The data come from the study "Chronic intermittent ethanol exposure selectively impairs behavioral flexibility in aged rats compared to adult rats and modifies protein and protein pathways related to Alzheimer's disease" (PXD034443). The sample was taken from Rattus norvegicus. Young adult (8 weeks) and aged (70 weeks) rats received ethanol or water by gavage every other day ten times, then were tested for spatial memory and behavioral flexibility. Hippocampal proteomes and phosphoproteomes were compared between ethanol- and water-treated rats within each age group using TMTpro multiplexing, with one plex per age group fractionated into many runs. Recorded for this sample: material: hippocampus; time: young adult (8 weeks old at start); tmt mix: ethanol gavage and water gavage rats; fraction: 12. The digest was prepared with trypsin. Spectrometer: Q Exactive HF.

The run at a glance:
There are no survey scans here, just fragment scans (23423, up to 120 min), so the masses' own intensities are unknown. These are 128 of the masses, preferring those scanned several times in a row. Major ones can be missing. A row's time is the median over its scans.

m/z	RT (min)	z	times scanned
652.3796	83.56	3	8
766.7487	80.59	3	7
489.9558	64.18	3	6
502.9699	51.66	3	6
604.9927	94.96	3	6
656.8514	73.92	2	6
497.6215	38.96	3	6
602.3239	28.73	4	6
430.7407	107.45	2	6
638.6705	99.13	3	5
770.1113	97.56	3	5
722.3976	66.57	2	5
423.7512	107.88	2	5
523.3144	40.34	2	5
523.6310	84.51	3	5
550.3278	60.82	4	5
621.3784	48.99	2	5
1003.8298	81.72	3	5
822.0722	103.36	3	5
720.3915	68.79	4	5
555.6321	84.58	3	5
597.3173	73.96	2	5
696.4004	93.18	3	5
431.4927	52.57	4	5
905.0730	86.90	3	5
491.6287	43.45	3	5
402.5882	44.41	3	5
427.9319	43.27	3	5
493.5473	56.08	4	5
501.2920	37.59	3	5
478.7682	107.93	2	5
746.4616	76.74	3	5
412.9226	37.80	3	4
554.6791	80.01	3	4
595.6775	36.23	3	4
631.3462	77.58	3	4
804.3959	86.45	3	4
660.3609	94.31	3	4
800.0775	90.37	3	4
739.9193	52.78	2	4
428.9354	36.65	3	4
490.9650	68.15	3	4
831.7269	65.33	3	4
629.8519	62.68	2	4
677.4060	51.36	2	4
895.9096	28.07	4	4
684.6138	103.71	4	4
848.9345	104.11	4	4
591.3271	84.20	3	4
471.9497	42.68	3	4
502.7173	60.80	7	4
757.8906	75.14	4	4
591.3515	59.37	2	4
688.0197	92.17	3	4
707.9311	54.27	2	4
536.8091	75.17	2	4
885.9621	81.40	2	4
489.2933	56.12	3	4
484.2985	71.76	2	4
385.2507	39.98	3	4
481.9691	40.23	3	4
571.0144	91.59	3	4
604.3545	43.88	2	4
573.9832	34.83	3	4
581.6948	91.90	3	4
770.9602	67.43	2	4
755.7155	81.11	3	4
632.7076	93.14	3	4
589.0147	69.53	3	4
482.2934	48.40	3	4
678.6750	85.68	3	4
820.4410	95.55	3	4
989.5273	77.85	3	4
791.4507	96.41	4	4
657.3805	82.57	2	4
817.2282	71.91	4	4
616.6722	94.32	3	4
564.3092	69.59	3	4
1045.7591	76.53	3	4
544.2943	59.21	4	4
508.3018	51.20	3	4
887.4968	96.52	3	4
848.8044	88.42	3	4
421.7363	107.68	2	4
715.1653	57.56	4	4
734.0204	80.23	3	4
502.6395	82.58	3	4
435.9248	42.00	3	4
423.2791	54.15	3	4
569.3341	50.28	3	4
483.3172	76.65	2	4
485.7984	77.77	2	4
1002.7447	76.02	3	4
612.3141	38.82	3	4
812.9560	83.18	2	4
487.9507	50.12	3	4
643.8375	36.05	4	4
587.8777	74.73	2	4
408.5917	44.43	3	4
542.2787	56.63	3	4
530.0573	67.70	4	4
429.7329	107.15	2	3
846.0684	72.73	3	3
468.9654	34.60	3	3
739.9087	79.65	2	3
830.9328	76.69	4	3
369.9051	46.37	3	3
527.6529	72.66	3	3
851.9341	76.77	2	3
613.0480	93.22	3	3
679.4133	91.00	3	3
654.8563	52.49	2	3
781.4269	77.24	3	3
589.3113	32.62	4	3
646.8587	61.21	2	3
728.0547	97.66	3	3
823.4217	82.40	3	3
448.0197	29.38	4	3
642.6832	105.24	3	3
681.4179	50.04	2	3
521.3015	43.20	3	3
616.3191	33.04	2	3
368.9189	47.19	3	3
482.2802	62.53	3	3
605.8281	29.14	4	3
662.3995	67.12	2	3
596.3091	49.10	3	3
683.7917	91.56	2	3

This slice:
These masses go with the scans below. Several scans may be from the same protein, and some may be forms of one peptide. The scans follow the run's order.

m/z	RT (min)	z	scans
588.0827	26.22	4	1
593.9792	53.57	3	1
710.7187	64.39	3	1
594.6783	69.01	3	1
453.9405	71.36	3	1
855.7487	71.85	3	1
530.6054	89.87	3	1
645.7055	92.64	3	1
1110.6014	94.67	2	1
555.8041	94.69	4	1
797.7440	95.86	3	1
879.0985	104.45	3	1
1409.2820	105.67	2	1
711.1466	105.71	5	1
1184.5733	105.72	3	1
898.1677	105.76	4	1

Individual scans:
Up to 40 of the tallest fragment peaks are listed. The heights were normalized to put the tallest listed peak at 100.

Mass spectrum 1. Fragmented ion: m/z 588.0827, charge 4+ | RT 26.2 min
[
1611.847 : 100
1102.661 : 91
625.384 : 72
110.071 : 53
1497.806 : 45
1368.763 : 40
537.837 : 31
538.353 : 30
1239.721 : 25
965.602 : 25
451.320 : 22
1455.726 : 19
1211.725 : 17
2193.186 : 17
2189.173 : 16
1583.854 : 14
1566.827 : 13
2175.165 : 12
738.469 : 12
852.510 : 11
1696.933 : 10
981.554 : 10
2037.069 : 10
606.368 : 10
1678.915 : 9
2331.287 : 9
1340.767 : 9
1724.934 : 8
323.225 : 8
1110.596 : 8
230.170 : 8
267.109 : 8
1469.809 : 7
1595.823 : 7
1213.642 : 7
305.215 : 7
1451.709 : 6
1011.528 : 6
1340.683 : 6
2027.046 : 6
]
Top candidate: [+304.2071]-K[+304.2071]NNHHEENISSK[+304.2071] (99%)
Source protein: Spectrin alpha chain, non-erythrocytic 1 (Sptan1, P16086)
Annotated peaks: 1611.847 [b8], 1102.661 [b4], 625.384 [y3], 110.071 [Imm-H], 1497.806 [b7], 1368.763 [b6], 538.353 [y2], 1239.721 [b5], 965.602 [b3], 451.320 [y1], 1211.725 [a5], 1583.854 [a8], 738.469 [y4], 852.510 [y5], 1696.933 [a9], 981.554 [y6], 1340.767 [a6], 1724.934 [b9], 1110.596 [y7], 267.109 [int(HE)], 1469.809 [a7], 305.215 [whole tag]

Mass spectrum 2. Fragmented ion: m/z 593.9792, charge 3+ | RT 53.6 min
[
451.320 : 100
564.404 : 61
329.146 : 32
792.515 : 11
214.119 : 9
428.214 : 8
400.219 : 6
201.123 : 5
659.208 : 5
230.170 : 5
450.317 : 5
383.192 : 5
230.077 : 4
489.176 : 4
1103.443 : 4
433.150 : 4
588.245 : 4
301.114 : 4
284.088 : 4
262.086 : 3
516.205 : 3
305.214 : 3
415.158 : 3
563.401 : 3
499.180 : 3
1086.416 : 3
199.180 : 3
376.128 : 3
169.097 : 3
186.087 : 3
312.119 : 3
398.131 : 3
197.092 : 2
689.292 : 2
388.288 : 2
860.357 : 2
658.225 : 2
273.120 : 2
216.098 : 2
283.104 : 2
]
Top candidate: VNDVC[+57.0215]TNGQDLIK[+304.2071] (99%)
Source protein: Spectrin alpha chain, non-erythrocytic 1 (Sptan1, P16086)
Annotated peaks: 451.320 [y1], 564.404 [y2], 329.146 [b3], 792.515 [y4], 214.119 [b2], 428.214 [b4], 400.219 [a4], 230.077 [int(ND)], 489.176 [int(NDVC[+57.0215])], 1103.443 [b10], 433.150 [int(C[+57.0215]TNG)], 588.245 [b5], 301.114 [int(GQD)], 262.086 [int(C[+57.0215]T)], 305.214 [whole tag], 415.158 [int(NGQD)], 1086.416 [b10-NH3], 376.128 [int(C[+57.0215]TN)], 186.087 [int(GQ)], 312.119 [b3-NH3], 197.092 [b2-NH3], 689.292 [b6], 860.357 [b8], 273.120 [int(TNG)], 216.098 [int(TN)]

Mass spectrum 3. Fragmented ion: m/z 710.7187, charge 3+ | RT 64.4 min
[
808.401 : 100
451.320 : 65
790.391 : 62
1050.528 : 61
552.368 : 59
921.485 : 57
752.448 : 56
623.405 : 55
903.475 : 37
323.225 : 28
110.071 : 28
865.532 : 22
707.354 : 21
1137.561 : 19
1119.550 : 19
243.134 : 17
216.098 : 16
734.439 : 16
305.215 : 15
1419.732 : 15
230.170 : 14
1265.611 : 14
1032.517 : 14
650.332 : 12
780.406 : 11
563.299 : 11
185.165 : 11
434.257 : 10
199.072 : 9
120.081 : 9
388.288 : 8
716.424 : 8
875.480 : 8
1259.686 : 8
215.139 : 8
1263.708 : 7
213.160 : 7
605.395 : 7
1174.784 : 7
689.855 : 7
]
Top candidate: [+304.2071]-EESGTLESQLEATK[+304.2071] (99%)
Source protein: Spectrin alpha chain, non-erythrocytic 1 (Sptan1, P16086)
Annotated peaks: 808.401 [b5], 451.320 [y1], 790.391 [b5-H2O], 1050.528 [b7], 552.368 [y2], 921.485 [b6], 752.448 [y4], 623.405 [y3], 903.475 [b6-H2O], 865.532 [y5], 707.354 [b4], 1137.561 [b8], 1119.550 [b8-H2O], 243.134 [int(LE)], 216.098 [int(SQ)], 734.439 [y4-H2O], 305.215 [whole tag], 1265.611 [b9], 1032.517 [b7-H2O], 650.332 [b3], 780.406 [a5], 563.299 [b2], 434.257 [b1], 215.139 [int(TL)], 605.395 [y3-H2O]

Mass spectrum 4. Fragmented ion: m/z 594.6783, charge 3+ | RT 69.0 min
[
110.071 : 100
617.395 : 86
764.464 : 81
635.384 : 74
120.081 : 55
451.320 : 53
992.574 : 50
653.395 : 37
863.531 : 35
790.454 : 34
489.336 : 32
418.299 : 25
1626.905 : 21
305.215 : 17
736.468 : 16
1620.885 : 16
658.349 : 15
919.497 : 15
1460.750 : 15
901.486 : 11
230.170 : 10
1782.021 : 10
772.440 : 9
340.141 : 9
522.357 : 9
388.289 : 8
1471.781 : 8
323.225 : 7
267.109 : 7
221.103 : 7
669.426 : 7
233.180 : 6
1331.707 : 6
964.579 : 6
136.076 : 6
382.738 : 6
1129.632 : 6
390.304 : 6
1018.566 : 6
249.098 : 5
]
Top candidate: [+304.2071]-LAQFVEHW[+15.9949]K[+304.2071] (90%)
Source protein: Spectrin alpha chain, non-erythrocytic 1 (Sptan1, P16086)
Annotated peaks: 110.071 [Imm-H], 617.395 [b3], 764.464 [b4], 635.384 [y2-H2O], 120.081 [Imm-F], 451.320 [y1], 992.574 [b6], 653.395 [y2], 863.531 [b5], 790.454 [y3], 489.336 [b2], 418.299 [b1], 305.215 [whole tag], 736.468 [a4], 919.497 [y4], 901.486 [y4-H2O], 1782.021 [precursor], 772.440 [y3-H2O], 340.141 [int(HW[+15.9949])], 267.109 [int(EH)], 1331.707 [b8], 964.579 [a6], 1129.632 [b7], 390.304 [a1], 1018.566 [y5], 249.098 [int(EH-H2O)]

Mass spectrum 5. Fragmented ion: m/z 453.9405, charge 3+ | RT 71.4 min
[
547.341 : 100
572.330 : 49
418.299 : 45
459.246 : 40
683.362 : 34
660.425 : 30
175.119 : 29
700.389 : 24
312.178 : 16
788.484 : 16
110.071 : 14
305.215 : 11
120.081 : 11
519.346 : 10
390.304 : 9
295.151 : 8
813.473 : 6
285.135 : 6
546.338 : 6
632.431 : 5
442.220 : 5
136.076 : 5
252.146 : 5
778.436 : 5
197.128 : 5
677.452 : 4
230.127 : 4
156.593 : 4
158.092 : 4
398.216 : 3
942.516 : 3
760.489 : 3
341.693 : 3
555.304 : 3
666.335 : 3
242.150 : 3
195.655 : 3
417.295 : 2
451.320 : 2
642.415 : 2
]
Top candidate: [+304.2071]-LELQLFHR (99%)
Source protein: Spectrin alpha chain, non-erythrocytic 1 (Sptan1, P16086)
Annotated peaks: 547.341 [b2], 572.330 [y4], 418.299 [b1], 459.246 [y3], 683.362 [y5-NH3], 660.425 [b3], 175.119 [y1], 700.389 [y5], 312.178 [y2], 788.484 [b4], 110.071 [Imm-H], 305.215 [whole tag], 120.081 [Imm-F], 519.346 [a2], 390.304 [a1], 295.151 [y2-NH3], 813.473 [y6], 285.135 [int(FH)], 632.431 [a3], 442.220 [y3-NH3], 230.127 [y3^2], 156.593 [y2^2], 158.092 [y1-NH3], 398.216 [int(LFH)], 942.516 [y7], 760.489 [a4], 555.304 [y4-NH3], 242.150 [int(LQ)], 642.415 [b3-H2O]

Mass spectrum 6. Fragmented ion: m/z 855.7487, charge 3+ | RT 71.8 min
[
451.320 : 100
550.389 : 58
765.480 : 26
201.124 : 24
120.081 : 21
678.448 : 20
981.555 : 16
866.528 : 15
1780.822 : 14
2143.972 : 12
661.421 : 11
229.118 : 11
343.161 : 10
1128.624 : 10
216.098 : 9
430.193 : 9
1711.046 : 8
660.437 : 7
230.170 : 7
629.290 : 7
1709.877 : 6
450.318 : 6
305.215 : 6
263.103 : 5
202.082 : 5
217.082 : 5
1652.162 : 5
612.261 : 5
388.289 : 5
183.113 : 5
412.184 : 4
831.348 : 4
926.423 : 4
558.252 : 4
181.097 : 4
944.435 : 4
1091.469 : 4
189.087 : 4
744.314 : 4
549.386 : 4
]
Top candidate: DLNSQADSLM[+15.9949]TSSAFDTSQVK[+304.2071] (99%)
Source protein: Spectrin alpha chain, non-erythrocytic 1 (Sptan1, P16086)
Annotated peaks: 451.320 [y1], 550.389 [y2], 765.480 [y4], 201.124 [a2], 120.081 [Imm-F], 678.448 [y3], 981.555 [y6], 866.528 [y5], 661.421 [y3-NH3], 229.118 [b2], 343.161 [b3], 1128.624 [y7], 216.098 [int(SQ)], 430.193 [b4], 660.437 [y3-H2O], 629.290 [b6], 305.215 [whole tag], 263.103 [int(FD)], 202.082 [int(NS)], 217.082 [int(DT)], 612.261 [b6-NH3], 412.184 [b4-H2O], 831.348 [b8], 926.423 [b9-H2O], 558.252 [b5], 944.435 [b9], 1091.469 [b10], 189.087 [int(TS)], 744.314 [b7]

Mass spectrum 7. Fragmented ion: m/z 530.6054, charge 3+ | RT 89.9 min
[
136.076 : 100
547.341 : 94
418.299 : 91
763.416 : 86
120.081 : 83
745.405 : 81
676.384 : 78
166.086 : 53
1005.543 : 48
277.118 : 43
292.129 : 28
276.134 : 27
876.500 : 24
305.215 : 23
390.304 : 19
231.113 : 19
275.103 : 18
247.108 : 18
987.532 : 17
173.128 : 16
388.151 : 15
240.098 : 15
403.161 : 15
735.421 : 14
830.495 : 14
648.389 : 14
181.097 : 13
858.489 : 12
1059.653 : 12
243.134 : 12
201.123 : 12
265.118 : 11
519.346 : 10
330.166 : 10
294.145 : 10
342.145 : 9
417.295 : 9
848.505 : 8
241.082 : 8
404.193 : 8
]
Top candidate: [+304.2071]-LEESLEYQQF (99%)
Source protein: Spectrin alpha chain, non-erythrocytic 1 (Sptan1, P16086)
Annotated peaks: 136.076 [Imm-Y], 547.341 [b2], 418.299 [b1], 763.416 [b4], 120.081 [Imm-F], 745.405 [b4-H2O], 676.384 [b3], 166.086 [y1], 1005.543 [b6], 277.118 [y2-NH3], 292.129 [int(YQ)], 276.134 [y2-H2O], 876.500 [b5], 305.215 [whole tag], 390.304 [a1], 987.532 [b6-H2O], 173.128 [int(SL-CO)], 735.421 [a4], 648.389 [a3], 858.489 [b5-H2O], 243.134 [int(LE)], 201.123 [int(SL)], 519.346 [a2], 330.166 [int(ESL)], 294.145 [y2], 848.505 [a5], 404.193 [y3-H2O]

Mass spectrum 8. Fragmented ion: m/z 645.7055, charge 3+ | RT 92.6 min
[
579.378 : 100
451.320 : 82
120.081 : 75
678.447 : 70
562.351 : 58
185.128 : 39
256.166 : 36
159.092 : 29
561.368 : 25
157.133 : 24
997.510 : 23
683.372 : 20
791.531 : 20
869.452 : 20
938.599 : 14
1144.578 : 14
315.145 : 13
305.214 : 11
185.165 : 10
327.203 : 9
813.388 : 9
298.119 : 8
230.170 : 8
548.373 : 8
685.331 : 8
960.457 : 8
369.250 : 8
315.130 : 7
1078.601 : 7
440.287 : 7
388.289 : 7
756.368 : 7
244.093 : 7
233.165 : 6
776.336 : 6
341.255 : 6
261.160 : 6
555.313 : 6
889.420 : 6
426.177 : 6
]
Top candidate: LAALADQWQFLVQK[+304.2071] (99%)
Source protein: Spectrin alpha chain, non-erythrocytic 1 (Sptan1, P16086)
Annotated peaks: 579.378 [y2], 451.320 [y1], 120.081 [Imm-F], 678.447 [y3], 562.351 [y2-NH3], 185.128 [b2], 256.166 [b3], 159.092 [Imm-W], 561.368 [y2-H2O], 157.133 [a2], 997.510 [b9], 683.372 [b7], 791.531 [y4], 869.452 [b8], 938.599 [y5], 1144.578 [b10], 315.145 [int(QW)], 305.214 [whole tag], 327.203 [int(AALA)], 369.250 [b4], 315.130 [int(ADQ)], 440.287 [b5], 244.093 [int(DQ)], 233.165 [int(FL-CO)], 341.255 [a4], 261.160 [int(FL)], 555.313 [b6]

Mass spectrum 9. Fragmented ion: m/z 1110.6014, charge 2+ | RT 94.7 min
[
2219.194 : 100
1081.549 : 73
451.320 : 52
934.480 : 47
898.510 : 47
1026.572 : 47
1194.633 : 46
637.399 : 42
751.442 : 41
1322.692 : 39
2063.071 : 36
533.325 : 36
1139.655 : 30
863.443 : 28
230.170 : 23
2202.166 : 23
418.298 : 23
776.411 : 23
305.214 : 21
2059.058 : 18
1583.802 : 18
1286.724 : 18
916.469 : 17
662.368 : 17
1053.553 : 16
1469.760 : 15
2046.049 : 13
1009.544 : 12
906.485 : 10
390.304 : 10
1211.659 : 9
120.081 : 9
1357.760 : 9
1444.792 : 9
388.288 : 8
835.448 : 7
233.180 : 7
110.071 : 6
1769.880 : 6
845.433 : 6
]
Top candidate: [+304.2071]-LDENSAFLQFNWK[+304.2071] (99%)
Source protein: Spectrin alpha chain, non-erythrocytic 1 (Sptan1, P16086)
Annotated peaks: 1081.549 [b7], 451.320 [y1], 934.480 [b6], 898.510 [y4], 1026.572 [y5], 1194.633 [b8], 637.399 [y2], 751.442 [y3], 1322.692 [b9], 533.325 [b2], 1139.655 [y6], 863.443 [b5], 418.298 [b1], 776.411 [b4], 305.214 [whole tag], 1583.802 [b11], 1286.724 [y7], 916.469 [b6-H2O], 662.368 [b3], 1053.553 [a7], 1469.760 [b10], 1009.544 [y5-NH3], 906.485 [a6], 390.304 [a1], 120.081 [Imm-F], 1357.760 [y8], 1444.792 [y9], 835.448 [a5], 1769.880 [b12], 845.433 [b5-H2O]

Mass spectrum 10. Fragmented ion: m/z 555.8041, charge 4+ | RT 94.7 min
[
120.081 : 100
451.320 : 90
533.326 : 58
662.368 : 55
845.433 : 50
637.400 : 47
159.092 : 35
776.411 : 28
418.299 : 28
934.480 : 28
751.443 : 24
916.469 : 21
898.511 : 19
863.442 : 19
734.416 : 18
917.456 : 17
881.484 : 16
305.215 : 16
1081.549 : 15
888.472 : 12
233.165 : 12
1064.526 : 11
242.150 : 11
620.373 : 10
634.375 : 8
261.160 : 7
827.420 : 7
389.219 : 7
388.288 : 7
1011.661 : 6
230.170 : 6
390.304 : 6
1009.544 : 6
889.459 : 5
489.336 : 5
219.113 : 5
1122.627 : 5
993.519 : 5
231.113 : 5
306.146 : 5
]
Same neutral mass as scan 9, in a different charge state and at about the same time. The peaks in common include that scan's b4, b5, b6, b7, y1, y2, y3 and y4.
Top candidate: [+304.2071]-LDENSAFLQFNWK[+304.2071] (99%)
Source protein: Spectrin alpha chain, non-erythrocytic 1 (Sptan1, P16086)
Annotated peaks: 120.081 [Imm-F], 451.320 [y1], 533.326 [b2], 662.368 [b3], 845.433 [b5-H2O], 637.400 [y2], 159.092 [Imm-W], 776.411 [b4], 418.299 [b1], 934.480 [b6], 751.443 [y3], 916.469 [b6-H2O], 898.511 [y4], 863.442 [b5], 734.416 [y3-NH3], 917.456 [b6-NH3], 881.484 [y4-NH3], 305.215 [whole tag], 1081.549 [b7], 233.165 [int(FL-CO)], 1064.526 [b7-NH3], 242.150 [int(LQ)], 620.373 [y2-NH3], 634.375 [a3], 261.160 [int(FL)], 389.219 [int(FLQ)], 390.304 [a1], 1009.544 [y5-NH3], 219.113 [int(AF)], 1122.627 [y6-NH3], 306.146 [int(SAF)]

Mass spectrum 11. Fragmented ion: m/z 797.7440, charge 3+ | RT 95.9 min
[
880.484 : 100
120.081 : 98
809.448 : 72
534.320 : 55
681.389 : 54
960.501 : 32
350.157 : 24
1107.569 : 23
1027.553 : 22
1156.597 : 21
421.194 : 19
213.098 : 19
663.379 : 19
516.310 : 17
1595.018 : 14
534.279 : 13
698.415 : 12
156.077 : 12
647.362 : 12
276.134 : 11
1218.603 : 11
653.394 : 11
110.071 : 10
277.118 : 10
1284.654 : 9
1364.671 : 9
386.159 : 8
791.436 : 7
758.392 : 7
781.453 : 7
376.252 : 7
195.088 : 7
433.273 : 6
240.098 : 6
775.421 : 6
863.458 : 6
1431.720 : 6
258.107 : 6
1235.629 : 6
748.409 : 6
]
Top candidate: [+304.2071]-AGTFQAFEQFGQQLLAHGH (99%)
Source protein: Spectrin alpha chain, non-erythrocytic 1 (Sptan1, P16086)
Annotated peaks: 880.484 [b6], 120.081 [Imm-F], 809.448 [b5], 534.320 [b3], 681.389 [b4], 960.501 [y9], 350.157 [y3], 1107.569 [y10], 1027.553 [b7], 1156.597 [b8], 421.194 [y4], 213.098 [y2], 663.379 [b4-H2O], 516.310 [b3-H2O], 534.279 [y5], 156.077 [y1], 647.362 [y6], 276.134 [int(FQ)], 1218.603 [y11-NH3], 653.394 [a4], 110.071 [Imm-H], 277.118 [int(FE)], 1284.654 [b9], 1364.671 [y12], 791.436 [b5-H2O], 758.392 [y7-NH3], 781.453 [a5], 376.252 [b1], 195.088 [y2-H2O], 433.273 [b2], 240.098 [int(EQ-H2O)], 775.421 [y7], 863.458 [b6-NH3], 1431.720 [b10], 258.107 [int(EQ)], 1235.629 [y11]

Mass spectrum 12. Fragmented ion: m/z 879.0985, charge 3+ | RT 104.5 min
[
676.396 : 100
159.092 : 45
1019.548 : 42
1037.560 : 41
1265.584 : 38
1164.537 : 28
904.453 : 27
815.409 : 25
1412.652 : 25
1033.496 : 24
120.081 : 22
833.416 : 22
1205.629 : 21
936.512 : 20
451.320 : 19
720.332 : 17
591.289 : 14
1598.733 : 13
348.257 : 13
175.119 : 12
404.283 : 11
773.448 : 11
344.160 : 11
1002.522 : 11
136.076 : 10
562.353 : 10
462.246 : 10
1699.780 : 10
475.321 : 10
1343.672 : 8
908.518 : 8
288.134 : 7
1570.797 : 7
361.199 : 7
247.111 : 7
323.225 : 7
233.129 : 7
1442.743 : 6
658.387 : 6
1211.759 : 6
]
Top candidate: [+304.2071]-VASNPYTWFTMEALEETWR (99%)
Source protein: Spectrin alpha chain, non-erythrocytic 1 (Sptan1, P16086)
Annotated peaks: 676.396 [b4], 159.092 [Imm-W], 1019.548 [b7-H2O], 1037.560 [b7], 1265.584 [y10], 1164.537 [y9], 904.453 [y7], 815.409 [y6-H2O], 1412.652 [y11], 1033.496 [y8], 120.081 [Imm-F], 833.416 [y6], 1205.629 [b8-H2O], 936.512 [b6], 720.332 [y5], 591.289 [y4], 1598.733 [y12], 175.119 [y1], 404.283 [b1], 773.448 [b5], 136.076 [Imm-Y], 562.353 [b3], 462.246 [y3], 1699.780 [y13], 475.321 [b2], 908.518 [a6], 288.134 [int(TW)], 361.199 [y2], 658.387 [b4-H2O]

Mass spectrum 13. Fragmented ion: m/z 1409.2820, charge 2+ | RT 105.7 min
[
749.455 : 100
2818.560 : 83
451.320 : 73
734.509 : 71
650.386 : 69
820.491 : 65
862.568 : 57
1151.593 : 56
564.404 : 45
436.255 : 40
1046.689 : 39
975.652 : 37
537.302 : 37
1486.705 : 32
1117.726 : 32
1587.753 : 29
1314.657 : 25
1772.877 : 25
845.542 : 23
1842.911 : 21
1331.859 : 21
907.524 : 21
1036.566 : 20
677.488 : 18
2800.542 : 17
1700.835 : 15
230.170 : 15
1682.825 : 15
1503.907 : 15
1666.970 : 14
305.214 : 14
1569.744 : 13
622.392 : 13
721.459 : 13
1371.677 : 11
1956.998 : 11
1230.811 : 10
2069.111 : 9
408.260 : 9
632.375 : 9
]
Top candidate: [+304.2071]-MTLVASEDYGDTLAAIQGLLK[+304.2071] (99%)
Source protein: Spectrin alpha chain, non-erythrocytic 1 (Sptan1, P16086)
Annotated peaks: 749.455 [b4], 451.320 [y1], 734.509 [y4], 650.386 [b3], 820.491 [b5], 862.568 [y5], 1151.593 [b8], 564.404 [y2], 436.255 [b1], 1046.689 [y7], 975.652 [y6], 537.302 [b2], 1486.705 [b11], 1117.726 [y8], 1587.753 [b12], 1314.657 [b9], 845.542 [y5-NH3], 1842.911 [b15], 1331.859 [y10], 907.524 [b6], 1036.566 [b7], 677.488 [y3], 1700.835 [b13], 1682.825 [b13-H2O], 1503.907 [y12], 1666.970 [y13], 305.214 [whole tag], 1569.744 [b12-H2O], 622.392 [a3], 721.459 [a4], 1371.677 [b10], 1230.811 [y9], 2069.111 [y17], 408.260 [a1], 632.375 [b3-H2O]

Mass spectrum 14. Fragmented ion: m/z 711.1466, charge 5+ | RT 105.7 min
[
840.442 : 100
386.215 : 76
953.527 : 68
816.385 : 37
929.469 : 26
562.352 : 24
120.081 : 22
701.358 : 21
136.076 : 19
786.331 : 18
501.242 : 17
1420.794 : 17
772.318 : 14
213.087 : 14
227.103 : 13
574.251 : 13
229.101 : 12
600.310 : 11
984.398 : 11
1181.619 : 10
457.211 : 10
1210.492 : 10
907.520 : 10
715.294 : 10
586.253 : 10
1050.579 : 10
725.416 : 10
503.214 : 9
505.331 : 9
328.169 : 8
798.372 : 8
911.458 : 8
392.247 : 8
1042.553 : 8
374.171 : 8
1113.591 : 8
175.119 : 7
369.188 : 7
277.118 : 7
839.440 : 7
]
Top candidate: [+304.2071]-SLGYDLPMVEEGEPDPEFEAILDTVDPNR (99%)
Source protein: Spectrin alpha chain, non-erythrocytic 1 (Sptan1, P16086)
Annotated peaks: 840.442 [b5], 386.215 [y3], 953.527 [b6], 816.385 [y7], 929.469 [y8], 562.352 [b3], 120.081 [Imm-F], 701.358 [y6], 136.076 [Imm-Y], 501.242 [y4], 213.087 [int(PD)], 227.103 [int(EP)], 574.251 [int(PEFEA)], 229.101 [int(PM)], 600.310 [y5], 1181.619 [b8], 457.211 [int(DLPM)], 715.294 [int(PDPEFE)], 586.253 [int(PMVEE)], 1050.579 [b7], 725.416 [b4], 503.214 [int(PEFE)], 505.331 [b2], 328.169 [int(PMV)], 798.372 [y7-H2O], 911.458 [y8-H2O], 392.247 [b1], 1042.553 [y9], 374.171 [int(PEF)], 1113.591 [y10], 175.119 [y1], 369.188 [y3-NH3], 277.118 [int(EF)]

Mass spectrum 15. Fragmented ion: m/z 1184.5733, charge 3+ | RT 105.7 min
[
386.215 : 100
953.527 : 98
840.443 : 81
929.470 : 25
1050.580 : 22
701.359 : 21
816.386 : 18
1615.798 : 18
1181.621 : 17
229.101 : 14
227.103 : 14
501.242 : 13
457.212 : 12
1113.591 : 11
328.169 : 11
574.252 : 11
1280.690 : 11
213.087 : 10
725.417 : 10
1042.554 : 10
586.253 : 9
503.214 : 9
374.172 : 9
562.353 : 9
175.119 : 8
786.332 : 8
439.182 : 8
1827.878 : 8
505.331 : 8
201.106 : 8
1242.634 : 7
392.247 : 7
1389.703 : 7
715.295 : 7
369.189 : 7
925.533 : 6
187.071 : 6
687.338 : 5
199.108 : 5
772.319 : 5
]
Same neutral mass as scan 14, at another charge and at about the same time. Shared peaks include that scan's y1, y3, y4, y6, y7, y8, y9 and y10.
Top candidate: [+304.2071]-SLGYDLPMVEEGEPDPEFEAILDTVDPNR (99%)
Source protein: Spectrin alpha chain, non-erythrocytic 1 (Sptan1, P16086)
Annotated peaks: 386.215 [y3], 953.527 [b6], 840.443 [b5], 929.470 [y8], 1050.580 [b7], 701.359 [y6], 816.386 [y7], 1615.798 [y14], 1181.621 [b8], 229.101 [int(PM)], 227.103 [int(EP)], 501.242 [y4], 457.212 [int(DLPM)], 1113.591 [y10], 328.169 [int(PMV)], 574.252 [int(PEFEA)], 1280.690 [b9], 213.087 [int(PD)], 725.417 [b4], 1042.554 [y9], 586.253 [int(PMVEE)], 503.214 [int(PEFE)], 374.172 [int(PEF)], 562.353 [b3], 175.119 [y1], 439.182 [int(EPDP)], 1827.878 [y16], 505.331 [b2], 201.106 [int(PM-CO)], 1242.634 [y11], 392.247 [b1], 1389.703 [y12], 715.295 [int(PDPEFE)], 369.189 [y3-NH3], 925.533 [a6], 187.071 [int(EG)], 687.338 [int(PEFEAI)], 199.108 [int(EP-CO)]

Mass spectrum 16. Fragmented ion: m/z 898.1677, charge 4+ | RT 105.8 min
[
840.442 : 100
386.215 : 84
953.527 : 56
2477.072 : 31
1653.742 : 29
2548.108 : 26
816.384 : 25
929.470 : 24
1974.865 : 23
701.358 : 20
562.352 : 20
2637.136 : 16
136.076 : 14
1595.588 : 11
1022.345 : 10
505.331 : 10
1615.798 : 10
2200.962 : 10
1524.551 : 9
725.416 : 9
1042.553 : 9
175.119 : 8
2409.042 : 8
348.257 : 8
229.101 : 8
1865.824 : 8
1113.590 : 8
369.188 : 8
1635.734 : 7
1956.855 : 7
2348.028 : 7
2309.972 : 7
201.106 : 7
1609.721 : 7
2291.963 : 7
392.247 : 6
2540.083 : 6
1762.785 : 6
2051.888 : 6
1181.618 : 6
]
Against scan 15, the neutral mass is about 37.94 Da heavier. The peaks in common include that scan's y1, y3, y6, y7, y8, y9, y10 and y14. Moved by the same mass: that scan's y16 to 1865.824.
Top candidate: [+304.2071]-SLGYDLPMVEEGEPDPEFEAILDTVDPNR + a calcium ion in place of two protons (+37.947 Da) (site open) (90%)
Source protein: Spectrin alpha chain, non-erythrocytic 1 (Sptan1, P16086)
Annotated peaks: 840.442 [b5], 386.215 [y3], 953.527 [b6], 2477.072 [b19], 2548.108 [b20], 816.384 [y7], 929.470 [y8], 1974.865 [b15], 701.358 [y6], 562.352 [b3], 2637.136 [y23], 136.076 [Imm-Y], 505.331 [b2], 1615.798 [y14], 2200.962 [b17], 725.416 [b4], 1042.553 [y9], 175.119 [y1], 2409.042 [y21], 229.101 [int(PM)], 1865.824 [y16], 1113.590 [y10], 369.188 [y3-NH3], 1956.855 [b15-H2O], 2348.028 [b18], 2309.972 [y20], 201.106 [int(PM-CO)], 2291.963 [y20-H2O], 392.247 [b1], 2540.083 [y22], 2051.888 [y18], 1181.618 [b8]

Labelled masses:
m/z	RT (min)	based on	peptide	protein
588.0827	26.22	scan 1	[+304.2071]-K[+304.2071]NNHHEENISSK[+304.2071]	Sptan1
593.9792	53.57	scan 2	VNDVC[+57.0215]TNGQDLIK[+304.2071]	Sptan1
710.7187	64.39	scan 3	[+304.2071]-EESGTLESQLEATK[+304.2071]	Sptan1
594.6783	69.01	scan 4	[+304.2071]-LAQFVEHW[+15.9949]K[+304.2071]	Sptan1
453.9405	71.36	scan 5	[+304.2071]-LELQLFHR	Sptan1
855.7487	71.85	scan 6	DLNSQADSLM[+15.9949]TSSAFDTSQVK[+304.2071]	Sptan1
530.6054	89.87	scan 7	[+304.2071]-LEESLEYQQF	Sptan1
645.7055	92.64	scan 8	LAALADQWQFLVQK[+304.2071]	Sptan1
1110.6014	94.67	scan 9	[+304.2071]-LDENSAFLQFNWK[+304.2071]	Sptan1
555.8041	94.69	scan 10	[+304.2071]-LDENSAFLQFNWK[+304.2071]	Sptan1
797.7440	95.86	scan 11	[+304.2071]-AGTFQAFEQFGQQLLAHGH	Sptan1
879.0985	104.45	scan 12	[+304.2071]-VASNPYTWFTMEALEETWR	Sptan1
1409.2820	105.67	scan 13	[+304.2071]-MTLVASEDYGDTLAAIQGLLK[+304.2071]	Sptan1
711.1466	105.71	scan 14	[+304.2071]-SLGYDLPMVEEGEPDPEFEAILDTVDPNR	Sptan1
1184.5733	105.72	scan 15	[+304.2071]-SLGYDLPMVEEGEPDPEFEAILDTVDPNR	Sptan1
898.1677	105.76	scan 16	[+304.2071]-SLGYDLPMVEEGEPDPEFEAILDTVDPNR + a calcium ion in place of two protons (+37.947 Da) (site open)	Sptan1

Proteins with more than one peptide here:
- Scans 1, 2, 3, 4, 5, 6, 7, 8, 9, 10, 11, 12, 13, 14, 15 and 16: 13 peptides of Spectrin alpha chain, non-erythrocytic 1 (Sptan1, P16086). These scans cover residues 1392-1410, 1445-1452, 1633-1646, 1716-1736, 1845-1853, 1866-1875, 1890-1910, 1926-1950, 1972-1984, 2162-2180, 2236-2249 and 2354-2382 of its 2472 residues.